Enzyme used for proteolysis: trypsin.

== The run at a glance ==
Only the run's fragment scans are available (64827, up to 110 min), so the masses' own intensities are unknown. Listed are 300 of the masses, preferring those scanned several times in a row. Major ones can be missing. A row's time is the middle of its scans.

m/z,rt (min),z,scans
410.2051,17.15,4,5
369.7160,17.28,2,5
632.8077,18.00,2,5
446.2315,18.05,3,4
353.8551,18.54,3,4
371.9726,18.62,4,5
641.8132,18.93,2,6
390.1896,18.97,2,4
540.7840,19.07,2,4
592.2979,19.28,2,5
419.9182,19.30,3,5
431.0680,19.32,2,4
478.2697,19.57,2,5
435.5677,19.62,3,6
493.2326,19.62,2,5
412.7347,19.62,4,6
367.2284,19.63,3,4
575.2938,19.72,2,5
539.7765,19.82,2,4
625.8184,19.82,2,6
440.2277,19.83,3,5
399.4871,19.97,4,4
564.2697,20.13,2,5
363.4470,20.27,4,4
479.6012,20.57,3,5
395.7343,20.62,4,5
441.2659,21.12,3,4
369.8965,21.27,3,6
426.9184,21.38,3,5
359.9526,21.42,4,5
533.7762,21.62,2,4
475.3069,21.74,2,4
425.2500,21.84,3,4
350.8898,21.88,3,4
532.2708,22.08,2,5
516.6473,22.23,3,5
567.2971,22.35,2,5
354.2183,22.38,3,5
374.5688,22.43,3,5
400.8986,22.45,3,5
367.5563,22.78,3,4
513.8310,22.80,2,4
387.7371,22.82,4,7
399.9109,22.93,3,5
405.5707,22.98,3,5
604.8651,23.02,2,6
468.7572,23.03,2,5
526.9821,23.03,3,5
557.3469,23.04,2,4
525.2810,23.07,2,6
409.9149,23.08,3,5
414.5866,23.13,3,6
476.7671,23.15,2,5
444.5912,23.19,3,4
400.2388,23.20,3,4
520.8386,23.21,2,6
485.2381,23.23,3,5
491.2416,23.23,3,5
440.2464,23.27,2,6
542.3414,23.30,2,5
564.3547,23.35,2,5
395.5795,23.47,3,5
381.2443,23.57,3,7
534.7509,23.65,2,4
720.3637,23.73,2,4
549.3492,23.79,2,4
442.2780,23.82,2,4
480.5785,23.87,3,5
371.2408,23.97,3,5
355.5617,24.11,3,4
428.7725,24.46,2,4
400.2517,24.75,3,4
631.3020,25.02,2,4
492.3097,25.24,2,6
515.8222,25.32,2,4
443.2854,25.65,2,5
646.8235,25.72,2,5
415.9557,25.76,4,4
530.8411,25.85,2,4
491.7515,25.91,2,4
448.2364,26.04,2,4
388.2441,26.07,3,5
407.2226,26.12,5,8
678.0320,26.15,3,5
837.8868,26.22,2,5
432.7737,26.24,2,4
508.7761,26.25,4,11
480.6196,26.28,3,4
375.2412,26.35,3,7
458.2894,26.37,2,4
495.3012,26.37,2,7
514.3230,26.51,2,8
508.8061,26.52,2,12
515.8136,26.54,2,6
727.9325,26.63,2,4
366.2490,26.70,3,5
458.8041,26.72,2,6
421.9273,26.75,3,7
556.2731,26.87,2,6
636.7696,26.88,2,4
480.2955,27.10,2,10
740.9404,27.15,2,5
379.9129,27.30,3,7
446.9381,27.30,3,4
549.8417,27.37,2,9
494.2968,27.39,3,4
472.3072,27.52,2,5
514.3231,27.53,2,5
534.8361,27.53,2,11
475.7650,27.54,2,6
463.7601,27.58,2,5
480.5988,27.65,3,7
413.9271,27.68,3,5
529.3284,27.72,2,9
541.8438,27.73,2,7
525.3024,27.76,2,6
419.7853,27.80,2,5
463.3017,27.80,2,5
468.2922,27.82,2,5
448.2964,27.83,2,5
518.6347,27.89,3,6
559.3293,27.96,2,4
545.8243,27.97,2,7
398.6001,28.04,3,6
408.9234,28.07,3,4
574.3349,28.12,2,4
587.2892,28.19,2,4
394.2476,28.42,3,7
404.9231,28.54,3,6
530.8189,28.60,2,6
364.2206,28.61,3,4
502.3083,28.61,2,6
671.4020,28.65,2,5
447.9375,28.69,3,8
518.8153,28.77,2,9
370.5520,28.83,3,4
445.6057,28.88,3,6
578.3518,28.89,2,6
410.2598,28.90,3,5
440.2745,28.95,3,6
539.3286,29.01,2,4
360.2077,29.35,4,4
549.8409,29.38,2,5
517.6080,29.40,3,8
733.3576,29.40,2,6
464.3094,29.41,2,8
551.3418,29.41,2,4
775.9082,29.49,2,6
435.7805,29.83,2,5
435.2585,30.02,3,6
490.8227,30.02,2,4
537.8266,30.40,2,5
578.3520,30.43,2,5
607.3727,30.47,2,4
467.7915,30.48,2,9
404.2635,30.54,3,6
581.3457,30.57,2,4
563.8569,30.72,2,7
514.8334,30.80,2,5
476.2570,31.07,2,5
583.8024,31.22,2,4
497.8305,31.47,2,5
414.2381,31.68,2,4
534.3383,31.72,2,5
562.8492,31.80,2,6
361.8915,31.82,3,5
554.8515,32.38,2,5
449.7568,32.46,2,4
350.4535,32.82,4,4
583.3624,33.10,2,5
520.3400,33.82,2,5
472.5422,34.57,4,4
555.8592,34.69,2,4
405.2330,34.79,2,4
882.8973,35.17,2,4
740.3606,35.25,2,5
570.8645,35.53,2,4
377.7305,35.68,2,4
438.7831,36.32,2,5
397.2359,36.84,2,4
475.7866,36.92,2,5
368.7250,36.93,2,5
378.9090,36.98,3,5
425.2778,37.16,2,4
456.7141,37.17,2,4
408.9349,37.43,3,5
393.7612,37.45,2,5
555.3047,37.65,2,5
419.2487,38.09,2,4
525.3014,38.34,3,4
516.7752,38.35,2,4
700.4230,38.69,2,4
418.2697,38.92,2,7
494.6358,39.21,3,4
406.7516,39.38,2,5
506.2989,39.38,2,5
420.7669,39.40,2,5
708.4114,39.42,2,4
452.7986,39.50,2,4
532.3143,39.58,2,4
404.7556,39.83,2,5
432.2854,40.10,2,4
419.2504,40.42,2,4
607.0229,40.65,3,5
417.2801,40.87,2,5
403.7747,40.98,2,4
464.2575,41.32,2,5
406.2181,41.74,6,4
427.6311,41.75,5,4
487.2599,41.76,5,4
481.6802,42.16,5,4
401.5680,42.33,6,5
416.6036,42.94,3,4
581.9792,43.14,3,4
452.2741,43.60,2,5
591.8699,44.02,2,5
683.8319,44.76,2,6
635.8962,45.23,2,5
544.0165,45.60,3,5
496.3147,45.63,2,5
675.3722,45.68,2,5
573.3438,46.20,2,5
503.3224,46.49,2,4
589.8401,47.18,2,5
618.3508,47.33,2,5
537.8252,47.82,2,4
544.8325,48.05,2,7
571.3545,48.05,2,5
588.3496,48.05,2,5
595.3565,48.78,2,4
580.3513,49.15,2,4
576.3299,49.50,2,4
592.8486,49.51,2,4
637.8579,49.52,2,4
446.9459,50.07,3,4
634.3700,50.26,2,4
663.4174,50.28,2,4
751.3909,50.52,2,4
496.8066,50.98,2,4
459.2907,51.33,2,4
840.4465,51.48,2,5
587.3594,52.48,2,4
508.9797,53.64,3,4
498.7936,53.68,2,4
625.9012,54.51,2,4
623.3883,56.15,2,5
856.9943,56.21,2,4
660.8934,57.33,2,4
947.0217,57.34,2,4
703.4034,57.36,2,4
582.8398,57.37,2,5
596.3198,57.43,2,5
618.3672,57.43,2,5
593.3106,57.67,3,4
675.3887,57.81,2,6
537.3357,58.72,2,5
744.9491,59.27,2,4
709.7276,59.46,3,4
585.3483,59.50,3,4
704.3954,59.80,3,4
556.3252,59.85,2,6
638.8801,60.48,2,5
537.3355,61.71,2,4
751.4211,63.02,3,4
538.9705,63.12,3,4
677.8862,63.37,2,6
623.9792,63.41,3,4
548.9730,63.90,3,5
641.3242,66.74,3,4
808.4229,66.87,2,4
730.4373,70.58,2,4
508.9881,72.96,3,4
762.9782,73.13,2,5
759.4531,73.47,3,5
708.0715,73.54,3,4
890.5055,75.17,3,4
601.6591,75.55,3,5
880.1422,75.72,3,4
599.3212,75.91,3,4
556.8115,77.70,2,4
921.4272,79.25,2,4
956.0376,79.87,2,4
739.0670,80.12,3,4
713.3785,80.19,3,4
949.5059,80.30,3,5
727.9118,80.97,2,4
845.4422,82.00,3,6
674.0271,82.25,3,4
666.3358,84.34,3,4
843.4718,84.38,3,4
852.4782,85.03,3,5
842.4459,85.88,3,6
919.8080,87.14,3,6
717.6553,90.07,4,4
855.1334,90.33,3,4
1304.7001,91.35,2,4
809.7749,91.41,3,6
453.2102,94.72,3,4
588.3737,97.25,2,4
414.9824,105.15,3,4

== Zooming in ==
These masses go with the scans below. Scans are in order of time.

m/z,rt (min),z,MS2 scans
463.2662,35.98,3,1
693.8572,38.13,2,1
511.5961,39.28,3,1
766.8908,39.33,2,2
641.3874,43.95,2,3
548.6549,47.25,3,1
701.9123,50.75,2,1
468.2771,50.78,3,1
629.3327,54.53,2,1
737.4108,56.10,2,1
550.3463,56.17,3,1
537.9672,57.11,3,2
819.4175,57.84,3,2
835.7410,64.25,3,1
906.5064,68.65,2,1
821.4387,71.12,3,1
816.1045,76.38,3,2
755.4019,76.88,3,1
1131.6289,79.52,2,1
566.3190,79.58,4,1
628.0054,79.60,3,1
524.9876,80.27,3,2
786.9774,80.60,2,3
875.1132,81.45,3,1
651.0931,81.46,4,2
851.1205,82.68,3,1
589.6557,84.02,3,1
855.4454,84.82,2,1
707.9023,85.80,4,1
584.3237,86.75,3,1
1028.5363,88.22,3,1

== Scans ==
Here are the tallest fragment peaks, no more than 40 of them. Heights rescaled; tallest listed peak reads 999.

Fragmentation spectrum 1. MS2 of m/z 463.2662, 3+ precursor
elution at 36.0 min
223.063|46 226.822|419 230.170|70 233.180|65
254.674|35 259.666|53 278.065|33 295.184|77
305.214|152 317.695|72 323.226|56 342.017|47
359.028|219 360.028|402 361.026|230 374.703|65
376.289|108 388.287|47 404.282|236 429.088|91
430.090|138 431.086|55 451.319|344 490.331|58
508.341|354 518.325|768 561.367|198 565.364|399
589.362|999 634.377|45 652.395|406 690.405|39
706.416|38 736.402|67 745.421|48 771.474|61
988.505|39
Fragment ions: 254.674 [y2++], 305.214 [intact tag], 317.695 [y4-H2O++], 376.289 [a1], 404.282 [b1], 451.319 [y1], 490.331 [a2], 508.341 [y2], 518.325 [b2], 561.367 [a3], 565.364 [y3], 589.362 [b3], 634.377 [y4-H2O], 652.395 [y4], 736.402 [b4]
Ranked matches:
#1 [TMTpro]-VNAM[Oxidation]SGGK[TMTpro], probability 99%

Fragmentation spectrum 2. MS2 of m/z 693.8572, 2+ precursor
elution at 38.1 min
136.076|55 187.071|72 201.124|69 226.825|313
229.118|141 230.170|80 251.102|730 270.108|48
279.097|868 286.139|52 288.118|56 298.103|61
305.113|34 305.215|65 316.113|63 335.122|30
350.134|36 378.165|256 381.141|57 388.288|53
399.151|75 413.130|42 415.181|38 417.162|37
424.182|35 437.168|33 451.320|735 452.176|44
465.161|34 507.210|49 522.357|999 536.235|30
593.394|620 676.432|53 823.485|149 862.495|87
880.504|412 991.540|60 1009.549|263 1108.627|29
Fragment ions: 136.076 [imm. Y], 187.071 [int. EG], 201.124 [int. VE-CO], 229.118 [int. VE], 251.102 [a2], 270.108 [int. GET-H2O], 279.097 [b2], 286.139 [int. VEG], 288.118 [int. GET], 298.103 [int. EGE-H2O], 305.215 [intact tag], 316.113 [int. EGE], 378.165 [b3], 415.181 [int. VEGE], 417.162 [int. EGET], 451.320 [y1], 507.210 [b4], 522.357 [y2], 593.394 [y3], 676.432 [y4-H2O], 823.485 [y5], 862.495 [y6-H2O], 880.504 [y6], 991.540 [y7-H2O], 1009.549 [y7]
Ranked matches:
#1 DYVEGETAAK[TMTpro], probability 99%

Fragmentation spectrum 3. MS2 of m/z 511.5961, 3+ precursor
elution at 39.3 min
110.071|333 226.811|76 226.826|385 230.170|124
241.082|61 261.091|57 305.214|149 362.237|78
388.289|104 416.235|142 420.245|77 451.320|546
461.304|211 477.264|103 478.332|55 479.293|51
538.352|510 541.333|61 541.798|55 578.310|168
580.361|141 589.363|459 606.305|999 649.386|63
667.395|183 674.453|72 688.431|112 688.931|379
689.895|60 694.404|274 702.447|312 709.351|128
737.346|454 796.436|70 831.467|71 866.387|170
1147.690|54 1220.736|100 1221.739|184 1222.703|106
Fragment ions: 261.091 [int. EM], 305.214 [intact tag], 420.245 [b1], 451.320 [y1], 477.264 [b2], 538.352 [y2], 578.310 [a3], 606.305 [b3], 649.386 [y3-H2O], 667.395 [y3], 709.351 [a4], 737.346 [b4], 796.436 [y4], 866.387 [b5]
Ranked matches:
#1 [TMTpro]-DGEMEESK[TMTpro], probability 99%
Likely interfering peptide: [TMTpro]-GVQLHNEK[TMTpro], charge 3, m/z 511.64; its peaks: 461.304 [b2], 580.361 [y2], 589.363 [b3], 694.404 [y3], 702.447 [b4], 831.467 [y4]

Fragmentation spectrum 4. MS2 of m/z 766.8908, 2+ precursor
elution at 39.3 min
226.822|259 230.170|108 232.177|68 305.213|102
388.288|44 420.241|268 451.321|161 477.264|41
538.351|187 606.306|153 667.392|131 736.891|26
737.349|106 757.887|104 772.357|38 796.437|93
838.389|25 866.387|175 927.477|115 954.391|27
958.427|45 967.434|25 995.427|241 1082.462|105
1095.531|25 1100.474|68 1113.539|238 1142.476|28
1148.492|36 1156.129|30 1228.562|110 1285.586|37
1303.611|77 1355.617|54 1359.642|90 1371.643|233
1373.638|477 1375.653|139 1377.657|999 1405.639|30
The same neutral mass as scan 3, at another charge and at about the same time. Recurring here: that scan's b2, b3, b4, b5, y1, y2, y3 and y4.
Fragment ions: 305.213 [intact tag], 420.241 [b1], 451.321 [y1], 477.264 [b2], 538.351 [y2], 606.306 [b3], 667.392 [y3], 737.349 [b4], 757.887 [prec-H2O++], 796.437 [y4], 838.389 [a5], 866.387 [b5], 927.477 [y5], 967.434 [a6], 995.427 [b6], 1082.462 [b7], 1095.531 [y7-H2O], 1113.539 [y7]
Ranked matches:
#1 [TMTpro]-DGEMEESK[TMTpro], probability 99%

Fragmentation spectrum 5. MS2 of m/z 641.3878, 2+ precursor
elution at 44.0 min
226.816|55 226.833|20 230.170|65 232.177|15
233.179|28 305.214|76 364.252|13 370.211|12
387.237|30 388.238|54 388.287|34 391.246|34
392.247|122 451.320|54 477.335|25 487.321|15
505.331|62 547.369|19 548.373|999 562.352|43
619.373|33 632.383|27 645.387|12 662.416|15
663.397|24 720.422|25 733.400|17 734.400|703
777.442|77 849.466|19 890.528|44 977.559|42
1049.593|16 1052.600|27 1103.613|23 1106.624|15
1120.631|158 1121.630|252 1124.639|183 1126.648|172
Fragment ions: 305.214 [intact tag], 364.252 [a1], 392.247 [b1], 451.320 [y1], 477.335 [a2], 487.321 [b2-H2O], 505.331 [b2], 548.373 [y2], 562.352 [b3], 619.373 [b4], 632.383 [prec-H2O++], 645.387 [y3-H2O], 663.397 [y3], 720.422 [y4], 734.400 [b5], 777.442 [y5], 890.528 [y6]
Ranked matches:
#1 [TMTpro]-SLGGDPK[TMTpro], probability 99%

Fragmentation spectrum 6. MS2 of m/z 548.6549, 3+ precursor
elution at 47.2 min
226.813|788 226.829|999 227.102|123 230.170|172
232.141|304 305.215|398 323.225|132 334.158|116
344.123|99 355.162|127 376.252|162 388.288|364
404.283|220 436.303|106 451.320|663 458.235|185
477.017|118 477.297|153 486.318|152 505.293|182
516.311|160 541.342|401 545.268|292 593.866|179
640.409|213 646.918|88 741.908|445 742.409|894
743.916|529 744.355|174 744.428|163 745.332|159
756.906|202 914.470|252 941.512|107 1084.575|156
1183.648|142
Fragment ions: 232.141 [y2], 305.215 [intact tag], 458.235 [y4], 486.318 [b7++], 541.342 [b8-H2O++], 545.268 [y5], 593.866 [b9++], 914.470 [y9], 1084.575 [y11], 1183.648 [y12]
Ranked matches:
#1 [TMTpro]-RVGLGIAQSPEGR, probability 99%

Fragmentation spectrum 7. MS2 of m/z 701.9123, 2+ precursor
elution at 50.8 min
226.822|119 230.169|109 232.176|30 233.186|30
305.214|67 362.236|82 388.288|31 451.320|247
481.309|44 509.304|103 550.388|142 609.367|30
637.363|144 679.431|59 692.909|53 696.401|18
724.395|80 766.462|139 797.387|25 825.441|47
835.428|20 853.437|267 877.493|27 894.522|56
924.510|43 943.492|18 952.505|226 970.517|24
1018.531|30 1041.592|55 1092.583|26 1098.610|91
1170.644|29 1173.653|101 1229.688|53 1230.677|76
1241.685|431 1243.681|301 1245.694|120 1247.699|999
Fragment ions: 305.214 [intact tag], 362.236 [b1], 451.320 [y1], 481.309 [a2], 509.304 [b2], 550.388 [y2], 609.367 [a3], 637.363 [b3], 679.431 [y3], 692.909 [prec-H2O++], 696.401 [a4], 724.395 [b4], 766.462 [y4], 825.441 [a5], 835.428 [b5-H2O], 853.437 [b5], 877.493 [y5-NH3], 894.522 [y5], 924.510 [a6], 952.505 [b6], 1041.592 [y6]
Ranked matches:
#1 [TMTpro]-GFQSEVK[TMTpro], probability 99%

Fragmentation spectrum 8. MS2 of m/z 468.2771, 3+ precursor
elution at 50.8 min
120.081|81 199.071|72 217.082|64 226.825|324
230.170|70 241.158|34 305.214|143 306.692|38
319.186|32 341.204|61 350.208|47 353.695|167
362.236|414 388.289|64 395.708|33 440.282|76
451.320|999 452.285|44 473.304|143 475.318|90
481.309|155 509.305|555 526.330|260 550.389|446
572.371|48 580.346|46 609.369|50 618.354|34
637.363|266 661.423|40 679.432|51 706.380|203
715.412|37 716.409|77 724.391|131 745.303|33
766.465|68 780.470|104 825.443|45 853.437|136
The same neutral mass as scan 7, at another charge and at about the same time. Recurring here: scan 7's b2, b3, b4, b5, y1, y2, y3 and y4.
Fragment ions: 120.081 [imm. F], 199.071 [int. SE-H2O], 217.082 [int. SE], 305.214 [intact tag], 362.236 [b1], 451.320 [y1], 481.309 [a2], 509.305 [b2], 550.389 [y2], 609.369 [a3], 637.363 [b3], 661.423 [y3-H2O], 679.432 [y3], 706.380 [b4-H2O], 724.391 [b4], 766.465 [y4], 825.443 [a5], 853.437 [b5]
Ranked matches:
#1 [TMTpro]-GFQSEVK[TMTpro], probability 99%

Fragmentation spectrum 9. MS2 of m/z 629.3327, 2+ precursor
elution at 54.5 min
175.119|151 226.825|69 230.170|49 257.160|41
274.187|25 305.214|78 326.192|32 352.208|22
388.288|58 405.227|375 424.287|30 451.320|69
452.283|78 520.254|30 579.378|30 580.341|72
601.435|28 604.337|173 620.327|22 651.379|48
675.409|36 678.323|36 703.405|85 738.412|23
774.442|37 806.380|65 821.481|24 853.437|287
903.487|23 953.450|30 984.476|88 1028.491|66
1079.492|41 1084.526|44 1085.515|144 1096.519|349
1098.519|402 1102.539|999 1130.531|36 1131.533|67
Fragment ions: 175.119 [y1], 257.160 [y2-NH3], 274.187 [y2], 305.214 [intact tag], 405.227 [y3], 424.287 [a1], 452.283 [b1], 520.254 [y4], 580.341 [b2], 620.327 [prec-H2O++], 651.379 [b3], 678.323 [y6], 738.412 [b4], 806.380 [y7], 853.437 [b5], 984.476 [b6]
Ranked matches:
#1 [TMTpro]-FQASDMVR, probability 99%
Likely interfering peptide: [TMTpro]-ANGGVAEMDK[TMTpro]INQQK[TMTpro], charge 4, m/z 629.61; its peaks: 451.320 [y1], 579.378 [y2], 604.337 [b4], 703.405 [b5], 774.442 [b6], 821.481 [y4], 903.487 [b7]

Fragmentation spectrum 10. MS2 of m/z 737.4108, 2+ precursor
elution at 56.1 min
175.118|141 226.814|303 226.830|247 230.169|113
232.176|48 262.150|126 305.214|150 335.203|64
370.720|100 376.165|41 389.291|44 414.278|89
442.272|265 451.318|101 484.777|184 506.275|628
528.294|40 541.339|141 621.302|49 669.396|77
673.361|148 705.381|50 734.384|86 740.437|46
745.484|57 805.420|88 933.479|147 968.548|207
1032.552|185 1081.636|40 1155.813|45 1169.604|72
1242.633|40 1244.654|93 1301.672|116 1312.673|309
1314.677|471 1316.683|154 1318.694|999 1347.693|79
Fragment ions: 175.118 [y1], 305.214 [intact tag], 376.165 [y3-NH3], 414.278 [a1], 442.272 [b1], 484.777 [b6++], 506.275 [y4], 541.339 [b2], 621.302 [y5], 669.396 [b3], 734.384 [y6], 740.437 [b4], 805.420 [y7], 933.479 [y8], 968.548 [b6], 1032.552 [y9], 1081.636 [b7]
Ranked matches:
#1 [TMTpro]-HVQALDLSMR, probability 99%

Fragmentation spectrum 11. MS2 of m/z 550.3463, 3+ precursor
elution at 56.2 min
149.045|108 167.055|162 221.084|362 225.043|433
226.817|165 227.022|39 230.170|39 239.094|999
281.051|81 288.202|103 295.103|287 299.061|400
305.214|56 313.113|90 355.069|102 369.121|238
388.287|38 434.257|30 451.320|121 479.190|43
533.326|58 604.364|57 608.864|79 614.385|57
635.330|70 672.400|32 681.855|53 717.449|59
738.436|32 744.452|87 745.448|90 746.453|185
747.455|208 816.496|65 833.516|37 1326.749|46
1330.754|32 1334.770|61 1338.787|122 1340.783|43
Fragment ions: 305.214 [intact tag], 451.320 [y1], 604.364 [b3], 717.449 [b4], 816.496 [y4-NH3], 833.516 [y4]
Ranked matches:
#1 [TMTpro]-GELLVPERK[TMTpro], probability 90%

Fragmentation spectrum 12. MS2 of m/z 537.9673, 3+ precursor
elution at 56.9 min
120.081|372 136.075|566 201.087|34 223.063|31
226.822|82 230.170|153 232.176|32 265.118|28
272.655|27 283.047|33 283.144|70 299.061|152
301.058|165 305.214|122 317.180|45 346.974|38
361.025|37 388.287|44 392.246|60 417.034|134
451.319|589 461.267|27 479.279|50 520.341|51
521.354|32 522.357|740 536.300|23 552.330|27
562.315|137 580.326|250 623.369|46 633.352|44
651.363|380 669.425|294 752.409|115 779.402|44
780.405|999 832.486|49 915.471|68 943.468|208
Fragment ions: 120.081 [imm. F], 136.075 [imm. Y], 201.087 [int. AE], 305.214 [intact tag], 392.246 [b1], 451.319 [y1], 461.267 [b2-H2O], 479.279 [b2], 522.357 [y2], 552.330 [a3], 562.315 [b3-H2O], 580.326 [b3], 623.369 [a4], 633.352 [b4-H2O], 651.363 [b4], 669.425 [y3], 752.409 [a5], 780.405 [b5], 832.486 [y4], 915.471 [a6], 943.468 [b6]
Ranked matches:
#1 [TMTpro]-SSTAEYFAK[TMTpro], probability 99%

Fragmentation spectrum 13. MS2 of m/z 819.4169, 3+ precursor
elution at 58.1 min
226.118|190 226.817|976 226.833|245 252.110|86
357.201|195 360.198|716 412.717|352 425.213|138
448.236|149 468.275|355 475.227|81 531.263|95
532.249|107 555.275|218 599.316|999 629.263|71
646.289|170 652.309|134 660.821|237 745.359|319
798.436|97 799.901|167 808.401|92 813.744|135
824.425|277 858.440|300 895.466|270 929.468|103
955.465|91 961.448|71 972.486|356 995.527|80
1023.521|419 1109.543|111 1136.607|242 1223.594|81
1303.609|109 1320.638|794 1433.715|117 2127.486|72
Fragment ions: 226.118 [int. PQ], 252.110 [int. NH], 360.198 [y4], 425.213 [int. PQAQ], 468.275 [b1], 475.227 [y5], 532.249 [y6], 555.275 [y11++], 599.316 [b2], 629.263 [y7-NH3], 646.289 [y7], 652.309 [y13-NH3++], 660.821 [y13++], 745.359 [y8], 799.901 [b11++], 808.401 [y16-NH3++], 813.744 [prec-NH3+++], 824.425 [b4], 858.440 [y9], 895.466 [b5], 929.468 [y18++], 955.465 [y10-NH3], 972.486 [y10], 995.527 [a6], 1023.521 [b6], 1109.543 [y11], 1136.607 [b7], 1223.594 [y12], 1303.609 [y13-NH3], 1320.638 [y13], 1433.715 [y14]
Ranked matches:
#1 [TMTpro]-YMPQAQLPNHNIVNGN[Deamidated]GAGR, probability 98%

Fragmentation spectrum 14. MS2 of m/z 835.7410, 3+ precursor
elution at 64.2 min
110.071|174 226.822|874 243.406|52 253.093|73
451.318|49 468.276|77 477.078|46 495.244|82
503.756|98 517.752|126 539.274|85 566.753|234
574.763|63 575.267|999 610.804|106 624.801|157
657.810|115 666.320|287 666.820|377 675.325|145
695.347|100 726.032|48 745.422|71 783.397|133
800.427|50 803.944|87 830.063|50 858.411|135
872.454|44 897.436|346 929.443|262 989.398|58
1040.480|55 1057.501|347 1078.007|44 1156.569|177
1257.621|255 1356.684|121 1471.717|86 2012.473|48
Fragment ions: 110.071 [imm. H], 253.093 [int. HD], 468.276 [b1], 517.752 [b5++], 566.753 [b6-NH3++], 575.267 [b6++], 624.801 [b7++], 666.320 [b8-H2O++], 666.820 [b8-H2O++ isotope], 675.325 [b8++], 695.347 [y6], 783.397 [b3], 830.063 [prec-NH3+++], 858.411 [y7], 897.436 [b4], 929.443 [y8], 1040.480 [y9-NH3], 1057.501 [y9], 1156.569 [y10], 1257.621 [y11], 1356.684 [y12], 1471.717 [y13]
Ranked matches:
#1 [TMTpro]-YWENHDVTVQAYSSAQFR, probability 99%

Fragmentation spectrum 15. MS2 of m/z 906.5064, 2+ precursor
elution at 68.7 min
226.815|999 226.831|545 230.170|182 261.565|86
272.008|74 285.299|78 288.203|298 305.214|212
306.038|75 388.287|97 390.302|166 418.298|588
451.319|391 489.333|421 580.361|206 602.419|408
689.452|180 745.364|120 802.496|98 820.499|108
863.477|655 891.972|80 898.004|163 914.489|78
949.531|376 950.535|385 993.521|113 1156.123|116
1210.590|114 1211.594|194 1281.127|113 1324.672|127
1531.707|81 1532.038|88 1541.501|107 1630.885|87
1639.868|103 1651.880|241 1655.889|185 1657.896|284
Fragment ions: 305.214 [intact tag], 390.302 [a1], 418.298 [b1], 451.319 [y1], 489.333 [b2], 580.361 [y2], 602.419 [b3], 689.452 [b4], 863.477 [y5], 949.531 [b6], 950.535 [b6 isotope], 1210.590 [y8]
Ranked matches:
#1 [TMTpro]-LAISMEPGEEK[TMTpro], probability 99%

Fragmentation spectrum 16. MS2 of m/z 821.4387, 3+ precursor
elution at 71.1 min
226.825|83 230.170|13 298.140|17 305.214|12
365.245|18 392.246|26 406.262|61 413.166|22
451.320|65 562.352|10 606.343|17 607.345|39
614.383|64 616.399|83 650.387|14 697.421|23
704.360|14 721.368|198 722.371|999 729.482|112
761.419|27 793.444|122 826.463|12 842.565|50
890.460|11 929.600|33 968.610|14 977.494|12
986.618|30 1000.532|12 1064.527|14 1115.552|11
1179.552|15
Fragment ions: 298.140 [int. PAE], 305.214 [intact tag], 406.262 [b1], 413.166 [int. PAED], 451.320 [y1], 614.383 [y2], 616.399 [b3], 697.421 [y3-CH4SO], 729.482 [b4], 761.419 [y3], 826.463 [y4-CH4SO], 842.565 [b5], 890.460 [y4], 929.600 [b6], 968.610 [b7-H2O], 977.494 [y5], 986.618 [b7], 1000.532 [y6-CH4SO], 1064.527 [y6], 1115.552 [y7-CH4SO], 1179.552 [y7]
Ranked matches:
#1 [TMTpro]-TPLIISGPAEDSSEM[Oxidation]YK[TMTpro], probability 99%

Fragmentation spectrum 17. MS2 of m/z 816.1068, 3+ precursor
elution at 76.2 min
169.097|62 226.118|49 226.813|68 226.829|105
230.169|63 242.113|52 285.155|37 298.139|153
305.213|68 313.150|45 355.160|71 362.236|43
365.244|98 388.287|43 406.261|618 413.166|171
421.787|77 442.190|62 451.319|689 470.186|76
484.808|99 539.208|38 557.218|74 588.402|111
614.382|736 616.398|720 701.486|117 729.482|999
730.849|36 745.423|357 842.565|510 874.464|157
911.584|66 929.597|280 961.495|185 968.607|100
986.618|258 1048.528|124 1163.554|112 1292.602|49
Compared with scan 16, this peptide measures about 16.00 Da lighter. Shared peaks include scan 16's b1, b3, b4, b5, b6, b7, y1 and y2. Shifted by that mass: scan 16's y3 to 745.423, y4 to 874.464, y5 to 961.495, y6 to 1048.528, y7 to 1163.554.
Fragment ions: 169.097 [int. PA], 226.118 [int. GPA], 242.113 [int. SGP], 298.139 [int. PAE], 305.213 [intact tag], 313.150 [int. SGPA], 355.160 [int. GPAE], 406.261 [b1], 413.166 [int. PAED], 451.319 [y1], 588.402 [a3], 614.382 [y2], 616.398 [b3], 701.486 [a4], 729.482 [b4], 730.849 [y10++], 745.423 [y3], 842.565 [b5], 874.464 [y4], 911.584 [b6-H2O], 929.597 [b6], 961.495 [y5], 968.607 [b7-H2O], 986.618 [b7], 1048.528 [y6], 1163.554 [y7], 1292.602 [y8]
Ranked matches:
#1 [TMTpro]-TPLIISGPAEDSSEMYK[TMTpro], probability 99%

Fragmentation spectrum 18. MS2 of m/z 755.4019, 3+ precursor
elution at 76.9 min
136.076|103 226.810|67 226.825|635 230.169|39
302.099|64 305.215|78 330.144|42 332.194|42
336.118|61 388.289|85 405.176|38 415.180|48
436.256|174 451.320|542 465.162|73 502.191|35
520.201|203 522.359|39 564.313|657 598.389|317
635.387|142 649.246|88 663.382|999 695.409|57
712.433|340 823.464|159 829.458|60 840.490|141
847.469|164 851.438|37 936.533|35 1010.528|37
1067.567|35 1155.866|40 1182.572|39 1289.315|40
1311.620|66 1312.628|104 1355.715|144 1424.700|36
Fragment ions: 136.076 [imm. Y], 302.099 [int. GDE], 305.215 [intact tag], 336.118 [int. YGD], 405.176 [int. PSYG], 415.180 [int. GDEL], 436.256 [b1], 451.320 [y1], 465.162 [int. YGDE], 520.201 [int. PSYGD], 564.313 [b2], 598.389 [y2], 635.387 [a3], 649.246 [int. PSYGDE], 663.382 [b3], 695.409 [y3-NH3], 712.433 [y3], 823.464 [y4-NH3], 829.458 [b5-H2O], 840.490 [y4], 847.469 [b5], 1010.528 [b6], 1182.572 [b8], 1311.620 [b9], 1312.628 [b9 isotope], 1424.700 [b10]
Ranked matches:
#1 [TMTpro]-MQVPSYGDELQNFK[TMTpro], probability 99%

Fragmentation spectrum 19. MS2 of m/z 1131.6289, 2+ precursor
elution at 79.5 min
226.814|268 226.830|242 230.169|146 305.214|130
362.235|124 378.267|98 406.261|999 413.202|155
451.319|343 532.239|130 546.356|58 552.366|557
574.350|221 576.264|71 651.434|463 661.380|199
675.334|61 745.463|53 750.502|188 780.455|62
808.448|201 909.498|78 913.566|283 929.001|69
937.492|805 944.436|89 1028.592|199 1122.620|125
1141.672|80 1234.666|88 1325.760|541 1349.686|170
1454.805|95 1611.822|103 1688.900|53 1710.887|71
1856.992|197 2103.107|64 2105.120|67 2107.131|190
Fragment ions: 305.214 [intact tag], 378.267 [a1], 406.261 [b1], 413.202 [int. PSID], 451.319 [y1], 532.239 [int. PASFE], 546.356 [a3], 552.366 [y2], 574.350 [b3], 576.264 [int. PSIDY], 651.434 [y3], 661.380 [b4], 675.334 [int. PSIDYV], 750.502 [y4], 780.455 [a5], 808.448 [b5], 909.498 [a6], 913.566 [y5], 929.001 [y14++], 937.492 [b6], 1028.592 [y6], 1122.620 [prec-H2O++], 1141.672 [y7], 1234.666 [b9], 1325.760 [y9], 1349.686 [b10], 1454.805 [y10], 1611.822 [b12], 1688.900 [y12], 1710.887 [b13], 1856.992 [y14]
Ranked matches:
#1 [TMTpro]-TPASFEPSIDYVVTK[TMTpro], probability 99%

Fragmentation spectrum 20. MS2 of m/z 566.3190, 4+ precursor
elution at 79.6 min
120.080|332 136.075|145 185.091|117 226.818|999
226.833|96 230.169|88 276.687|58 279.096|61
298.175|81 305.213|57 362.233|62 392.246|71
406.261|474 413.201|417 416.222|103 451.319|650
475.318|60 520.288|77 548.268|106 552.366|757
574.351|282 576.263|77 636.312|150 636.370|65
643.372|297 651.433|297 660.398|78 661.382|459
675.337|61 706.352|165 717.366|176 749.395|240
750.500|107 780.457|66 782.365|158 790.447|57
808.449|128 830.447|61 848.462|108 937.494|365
The same neutral mass as scan 19, at another charge and at about the same time. Recurring here: scan 19's b3, b4, b5, b6, y1, y2, y3 and y4.
Fragment ions: 120.080 [imm. F], 136.075 [imm. Y], 185.091 [int. PS], 276.687 [y2++], 279.096 [int. DY], 298.175 [int. PSI], 305.213 [intact tag], 406.261 [b1], 413.201 [int. PSID], 451.319 [y1], 475.318 [a2], 552.366 [y2], 574.351 [b3], 576.263 [int. PSIDY], 643.372 [b4-H2O], 651.433 [y3], 661.382 [b4], 675.337 [int. PSIDYV], 750.500 [y4], 780.457 [a5], 808.449 [b5], 937.494 [b6]
Ranked matches:
#1 [TMTpro]-TPASFEPSIDYVVTK[TMTpro], probability 99%

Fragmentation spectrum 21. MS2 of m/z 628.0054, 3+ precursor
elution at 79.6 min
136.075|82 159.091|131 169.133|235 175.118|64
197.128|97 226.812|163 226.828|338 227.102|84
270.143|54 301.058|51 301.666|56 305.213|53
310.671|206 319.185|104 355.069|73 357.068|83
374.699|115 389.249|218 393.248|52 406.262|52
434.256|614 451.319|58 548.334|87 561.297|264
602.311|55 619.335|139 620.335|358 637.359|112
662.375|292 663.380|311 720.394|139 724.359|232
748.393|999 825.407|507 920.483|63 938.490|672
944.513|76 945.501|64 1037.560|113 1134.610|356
Fragment ions: 136.075 [imm. Y], 159.091 [imm. W], 169.133 [int. PV-CO], 175.118 [y1], 197.128 [int. PV], 305.213 [intact tag], 389.249 [y3], 406.262 [a1], 434.256 [b1], 561.297 [y5], 620.335 [b2], 720.394 [a3], 724.359 [y6], 748.393 [b3], 825.407 [y7], 920.483 [y8-H2O], 938.490 [y8], 944.513 [b5], 1037.560 [y9], 1134.610 [y10]
Ranked matches:
#1 [TMTpro]-EWQPVLTYGDLTR, probability 99%

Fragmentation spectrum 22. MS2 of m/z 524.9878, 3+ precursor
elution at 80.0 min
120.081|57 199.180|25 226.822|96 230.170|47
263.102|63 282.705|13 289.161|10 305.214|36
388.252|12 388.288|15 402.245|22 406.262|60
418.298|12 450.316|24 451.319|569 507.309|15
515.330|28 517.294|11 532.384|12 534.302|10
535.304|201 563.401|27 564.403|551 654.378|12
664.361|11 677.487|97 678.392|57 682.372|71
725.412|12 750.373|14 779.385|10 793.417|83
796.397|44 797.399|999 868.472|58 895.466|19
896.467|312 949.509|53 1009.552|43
Fragment ions: 120.081 [imm. F], 263.102 [int. FD], 282.705 [y2++], 305.214 [intact tag], 406.262 [b1], 451.319 [y1], 507.309 [a2], 517.294 [b2-H2O], 535.304 [b2], 564.403 [y2], 654.378 [a3], 664.361 [b3-H2O], 677.487 [y3], 682.372 [b3], 779.385 [b4-H2O], 797.399 [b4], 868.472 [a5], 896.467 [b5], 1009.552 [b6]
Ranked matches:
#1 [TMTpro]-TEFDVILK[TMTpro], probability 99%

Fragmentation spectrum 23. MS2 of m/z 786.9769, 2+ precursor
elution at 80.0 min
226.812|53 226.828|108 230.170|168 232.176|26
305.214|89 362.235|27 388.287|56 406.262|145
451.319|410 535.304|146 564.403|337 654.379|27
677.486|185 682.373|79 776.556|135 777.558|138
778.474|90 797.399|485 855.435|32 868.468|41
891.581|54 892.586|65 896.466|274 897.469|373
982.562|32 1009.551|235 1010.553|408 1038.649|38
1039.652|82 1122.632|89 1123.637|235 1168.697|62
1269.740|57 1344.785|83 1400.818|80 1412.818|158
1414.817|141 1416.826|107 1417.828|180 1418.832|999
Same neutral mass as scan 22, at another charge and at about the same time. Recurring here: that scan's b2, b3, b4, b5, b6, y1, y2 and y3.
Fragment ions: 305.214 [intact tag], 406.262 [b1], 451.319 [y1], 535.304 [b2], 564.403 [y2], 654.379 [a3], 677.486 [y3], 682.373 [b3], 776.556 [y4], 797.399 [b4], 868.468 [a5], 891.581 [y5], 896.466 [b5], 1009.551 [b6], 1038.649 [y6], 1122.632 [b7]
Ranked matches:
#1 [TMTpro]-TEFDVILK[TMTpro], probability 99%

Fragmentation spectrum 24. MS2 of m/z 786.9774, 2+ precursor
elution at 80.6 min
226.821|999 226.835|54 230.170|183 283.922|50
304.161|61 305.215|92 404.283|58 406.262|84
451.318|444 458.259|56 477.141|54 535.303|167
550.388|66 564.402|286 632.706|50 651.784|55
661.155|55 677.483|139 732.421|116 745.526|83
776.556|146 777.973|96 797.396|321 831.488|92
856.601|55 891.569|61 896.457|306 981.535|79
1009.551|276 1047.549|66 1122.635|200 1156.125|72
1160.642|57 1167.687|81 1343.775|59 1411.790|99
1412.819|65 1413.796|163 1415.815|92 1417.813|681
Same precursor as scan 23. Shared peaks include scan 23's b5, b6, b7, y1, y2, y3, y4 and y5.
Fragment ions: 305.215 [intact tag], 406.262 [b1], 451.318 [y1], 535.303 [b2], 564.402 [y2], 677.483 [y3], 776.556 [y4], 777.973 [prec-H2O++], 797.396 [b4], 891.569 [y5], 896.457 [b5], 1009.551 [b6], 1122.635 [b7], 1167.687 [y7]
Ranked matches:
#1 [TMTpro]-TEFDVILK[TMTpro], probability 99%

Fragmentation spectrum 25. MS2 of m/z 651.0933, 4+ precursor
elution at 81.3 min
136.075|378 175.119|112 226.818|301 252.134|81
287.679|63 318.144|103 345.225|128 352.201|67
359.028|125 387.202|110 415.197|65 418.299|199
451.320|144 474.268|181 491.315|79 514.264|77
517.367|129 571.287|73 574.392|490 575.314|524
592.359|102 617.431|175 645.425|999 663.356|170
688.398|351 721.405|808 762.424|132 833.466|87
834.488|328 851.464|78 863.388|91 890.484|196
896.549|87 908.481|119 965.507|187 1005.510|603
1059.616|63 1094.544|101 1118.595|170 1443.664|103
Fragment ions: 136.075 [imm. Y], 175.119 [y1], 252.134 [int. PPG], 318.144 [int. PGY], 345.225 [y3], 415.197 [int. PPGY], 418.299 [b1], 474.268 [y4], 514.264 [int. PPGYV], 517.367 [b2], 571.287 [int. PPGYVG], 574.392 [b3], 575.314 [y5], 617.431 [a4], 645.425 [b4], 688.398 [y6], 851.464 [y7], 896.549 [b7], 908.481 [y8], 965.507 [y9], 1059.616 [b8], 1094.544 [y10], 1443.664 [y13]
Ranked matches:
#1 [TMTpro]-LVGAPPGYVGYEEGGYLTEAVR, probability 99%

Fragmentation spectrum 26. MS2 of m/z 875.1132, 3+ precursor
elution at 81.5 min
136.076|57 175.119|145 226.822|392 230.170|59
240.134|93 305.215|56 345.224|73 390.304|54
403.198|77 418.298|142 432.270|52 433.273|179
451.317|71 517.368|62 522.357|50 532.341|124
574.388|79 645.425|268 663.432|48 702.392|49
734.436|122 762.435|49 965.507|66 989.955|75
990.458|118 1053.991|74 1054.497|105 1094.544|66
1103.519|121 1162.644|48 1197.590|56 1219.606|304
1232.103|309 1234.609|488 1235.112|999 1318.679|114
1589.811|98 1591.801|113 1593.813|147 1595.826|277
Fragment ions: 136.076 [imm. Y], 175.119 [y1], 305.215 [intact tag], 345.224 [y3], 390.304 [a1], 418.298 [b1], 517.368 [b2], 574.388 [b3], 645.425 [b4], 965.507 [y9], 989.955 [y18++], 990.458 [y18++ isotope], 1053.991 [y20++], 1054.497 [y20++ isotope], 1094.544 [y10], 1103.519 [y21++]
Ranked matches:
#1 [TMTpro]-LVGAPPGYVGYEEGGYLTEAVR, carrying a sodium ion in place of a proton (+21.982 Da) at an undetermined site, probability 40%
#2 something unlisted, probability 60%

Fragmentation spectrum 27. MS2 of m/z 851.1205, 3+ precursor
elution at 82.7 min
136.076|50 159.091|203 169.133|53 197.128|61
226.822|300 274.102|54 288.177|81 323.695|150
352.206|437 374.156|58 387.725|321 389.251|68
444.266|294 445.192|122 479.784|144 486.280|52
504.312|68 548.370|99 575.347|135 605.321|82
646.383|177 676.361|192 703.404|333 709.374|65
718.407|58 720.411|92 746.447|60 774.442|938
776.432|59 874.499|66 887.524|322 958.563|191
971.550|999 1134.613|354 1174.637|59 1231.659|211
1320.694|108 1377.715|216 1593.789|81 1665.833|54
Fragment ions: 136.076 [imm. Y], 159.091 [imm. W], 169.133 [int. PV-CO], 197.128 [int. PV], 274.102 [int. SEG], 389.251 [y3], 486.280 [y9++], 504.312 [b2], 575.347 [b3], 605.321 [y5], 646.383 [b4], 676.361 [y6], 703.404 [b5], 746.447 [a6], 774.442 [b6], 874.499 [y8], 887.524 [b7], 958.563 [b8], 971.550 [y9], 1134.613 [y10], 1174.637 [b10], 1231.659 [b11], 1320.694 [y11], 1377.715 [y12], 1593.789 [y14]
Ranked matches:
#1 [TMTpro]-AQAAGAIASEGWYPVVASETIR, probability 99%

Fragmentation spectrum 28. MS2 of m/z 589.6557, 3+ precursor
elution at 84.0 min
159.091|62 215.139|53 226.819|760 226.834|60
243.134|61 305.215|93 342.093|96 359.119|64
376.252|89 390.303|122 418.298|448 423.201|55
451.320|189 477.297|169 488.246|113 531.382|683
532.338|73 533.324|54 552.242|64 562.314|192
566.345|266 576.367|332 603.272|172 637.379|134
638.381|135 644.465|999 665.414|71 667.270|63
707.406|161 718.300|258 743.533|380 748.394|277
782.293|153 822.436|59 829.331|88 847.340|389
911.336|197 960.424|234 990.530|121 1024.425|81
Fragment ions: 215.139 [int. IE-CO], 243.134 [int. IE], 305.215 [intact tag], 390.303 [a1], 418.298 [b1], 423.201 [y3], 488.246 [y4-CH4SO], 531.382 [b2], 552.242 [y4], 603.272 [y5-CH4SO], 644.465 [b3], 667.270 [y5], 718.300 [y6-CH4SO], 743.533 [b4], 782.293 [y6], 847.340 [y7-CH4SO], 911.336 [y7], 960.424 [y8-CH4SO], 1024.425 [y8]
Ranked matches:
#1 [TMTpro]-IILVIEDDETM[Oxidation]R, probability 99%

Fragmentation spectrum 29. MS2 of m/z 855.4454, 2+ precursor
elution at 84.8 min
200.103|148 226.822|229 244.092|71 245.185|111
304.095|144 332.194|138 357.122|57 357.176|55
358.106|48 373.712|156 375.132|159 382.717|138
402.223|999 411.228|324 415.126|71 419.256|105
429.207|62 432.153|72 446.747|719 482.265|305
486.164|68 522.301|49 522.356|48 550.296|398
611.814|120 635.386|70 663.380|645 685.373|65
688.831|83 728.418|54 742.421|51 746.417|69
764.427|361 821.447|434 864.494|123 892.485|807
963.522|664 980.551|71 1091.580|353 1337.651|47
Fragment ions: 200.103 [int. AQ], 244.092 [int. DGA], 245.185 [y2], 304.095 [int. MDG], 357.176 [int. DGAI], 375.132 [int. QMD], 419.256 [b1], 432.153 [int. QMDG], 522.301 [a2], 550.296 [b2], 635.386 [a3], 663.380 [b3], 746.417 [b4-H2O], 764.427 [b4], 821.447 [b5], 864.494 [a6], 892.485 [b6], 963.522 [b7], 1091.580 [b8], 1337.651 [b10]
Ranked matches:
#1 [TMTpro]-NMITGAAQMDGAIL, probability 99%

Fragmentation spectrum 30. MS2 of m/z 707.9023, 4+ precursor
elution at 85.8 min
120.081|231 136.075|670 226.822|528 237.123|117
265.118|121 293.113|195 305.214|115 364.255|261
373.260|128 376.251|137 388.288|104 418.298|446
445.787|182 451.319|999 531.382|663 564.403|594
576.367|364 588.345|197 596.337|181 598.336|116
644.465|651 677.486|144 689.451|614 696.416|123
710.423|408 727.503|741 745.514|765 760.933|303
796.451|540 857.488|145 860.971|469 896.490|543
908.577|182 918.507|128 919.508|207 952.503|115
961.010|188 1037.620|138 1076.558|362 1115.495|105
Fragment ions: 136.075 [imm. Y], 237.123 [int. TY-CO], 265.118 [int. TY], 293.113 [int. YE], 305.214 [intact tag], 418.298 [b1], 451.319 [y1], 531.382 [b2], 564.403 [y2], 644.465 [b3], 677.486 [y3], 696.416 [y9++], 727.503 [b4-H2O], 745.514 [b4], 760.933 [y10++], 796.451 [y11++], 860.971 [y12++], 896.490 [y13++], 908.577 [b5], 952.503 [y14-NH3++], 961.010 [y14++], 1037.620 [b6], 1076.558 [b16++]
Ranked matches:
#1 [TMTpro]-LILTYEAEAENIRTDDIIK[TMTpro], probability 99%

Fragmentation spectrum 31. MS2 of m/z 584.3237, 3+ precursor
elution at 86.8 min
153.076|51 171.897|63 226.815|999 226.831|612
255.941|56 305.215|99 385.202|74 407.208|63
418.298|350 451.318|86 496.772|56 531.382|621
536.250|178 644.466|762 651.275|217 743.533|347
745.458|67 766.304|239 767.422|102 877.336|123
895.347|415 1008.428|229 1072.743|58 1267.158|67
Relative to scan 28, the neutral mass is about 16.00 Da lighter. Shared peaks include scan 28's b1, b2, b3 and b4. Shifted by that mass: scan 28's y3 to 407.208, y4 to 536.250, y5 to 651.275, y6 to 766.304, y7 to 895.347.
Fragment ions: 305.215 [intact tag], 407.208 [y3], 418.298 [b1], 531.382 [b2], 536.250 [y4], 644.466 [b3], 651.275 [y5], 743.533 [b4], 766.304 [y6], 877.336 [y7-H2O], 895.347 [y7], 1008.428 [y8]
Ranked matches:
#1 [TMTpro]-IILVIEDDETMR, probability 99%

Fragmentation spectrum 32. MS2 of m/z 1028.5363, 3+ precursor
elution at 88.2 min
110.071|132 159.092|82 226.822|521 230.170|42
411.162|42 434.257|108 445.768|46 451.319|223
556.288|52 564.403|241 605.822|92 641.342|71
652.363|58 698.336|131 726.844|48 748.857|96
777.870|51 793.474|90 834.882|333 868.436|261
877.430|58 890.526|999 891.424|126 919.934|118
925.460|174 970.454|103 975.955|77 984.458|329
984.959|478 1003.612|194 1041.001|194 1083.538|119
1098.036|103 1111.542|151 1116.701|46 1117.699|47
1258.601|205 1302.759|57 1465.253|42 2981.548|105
Fragment ions: 110.071 [imm. H], 159.092 [imm. W], 411.162 [int. HTGD], 434.257 [b1], 445.768 [y6++], 451.319 [y1], 564.403 [y2], 652.363 [b3], 698.336 [b9++], 748.857 [b10++], 793.474 [y5], 834.882 [b12++], 868.436 [b5], 890.526 [y6], 891.424 [b13++], 919.934 [b14++], 925.460 [b6], 984.458 [b15++], 984.959 [b15++ isotope], 1003.612 [y7], 1041.001 [b16++], 1083.538 [a7], 1111.542 [b7], 1116.701 [y8], 1117.699 [y8 isotope], 1258.601 [b8], 1302.759 [y10]
Ranked matches:
#1 [TMTpro]-EAFTDGWFHTGDIGEILPGGDLK[TMTpro], probability 99%

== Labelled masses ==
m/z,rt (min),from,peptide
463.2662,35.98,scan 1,[TMTpro]-VNAM[Oxidation]SGGK[TMTpro]
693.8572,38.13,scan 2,DYVEGETAAK[TMTpro]
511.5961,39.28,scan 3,[TMTpro]-DGEMEESK[TMTpro]
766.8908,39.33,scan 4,[TMTpro]-DGEMEESK[TMTpro]
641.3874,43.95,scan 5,[TMTpro]-SLGGDPK[TMTpro]
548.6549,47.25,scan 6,[TMTpro]-RVGLGIAQSPEGR
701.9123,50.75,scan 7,[TMTpro]-GFQSEVK[TMTpro]
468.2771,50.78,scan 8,[TMTpro]-GFQSEVK[TMTpro]
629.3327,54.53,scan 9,[TMTpro]-FQASDMVR
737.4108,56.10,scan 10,[TMTpro]-HVQALDLSMR
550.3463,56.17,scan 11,[TMTpro]-GELLVPERK[TMTpro]
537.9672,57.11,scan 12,[TMTpro]-SSTAEYFAK[TMTpro]
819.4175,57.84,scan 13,[TMTpro]-YMPQAQLPNHNIVNGN[Deamidated]GAGR
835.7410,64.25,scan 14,[TMTpro]-YWENHDVTVQAYSSAQFR
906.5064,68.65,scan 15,[TMTpro]-LAISMEPGEEK[TMTpro]
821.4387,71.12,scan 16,[TMTpro]-TPLIISGPAEDSSEM[Oxidation]YK[TMTpro]
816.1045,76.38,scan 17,[TMTpro]-TPLIISGPAEDSSEMYK[TMTpro]
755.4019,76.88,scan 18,[TMTpro]-MQVPSYGDELQNFK[TMTpro]
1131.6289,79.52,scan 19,[TMTpro]-TPASFEPSIDYVVTK[TMTpro]
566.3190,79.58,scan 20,[TMTpro]-TPASFEPSIDYVVTK[TMTpro]
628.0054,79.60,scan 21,[TMTpro]-EWQPVLTYGDLTR
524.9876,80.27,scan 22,[TMTpro]-TEFDVILK[TMTpro]
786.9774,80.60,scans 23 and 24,[TMTpro]-TEFDVILK[TMTpro]
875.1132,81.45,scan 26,[TMTpro]-LVGAPPGYVGYEEGGYLTEAVR with a sodium ion in place of a proton (+21.982 Da); the site is not settled (only a guess)
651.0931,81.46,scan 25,[TMTpro]-LVGAPPGYVGYEEGGYLTEAVR
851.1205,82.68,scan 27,[TMTpro]-AQAAGAIASEGWYPVVASETIR
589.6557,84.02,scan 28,[TMTpro]-IILVIEDDETM[Oxidation]R
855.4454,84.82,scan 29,[TMTpro]-NMITGAAQMDGAIL
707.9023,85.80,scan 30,[TMTpro]-LILTYEAEAENIRTDDIIK[TMTpro]
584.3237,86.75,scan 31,[TMTpro]-IILVIEDDETMR
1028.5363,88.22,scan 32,[TMTpro]-EAFTDGWFHTGDIGEILPGGDLK[TMTpro]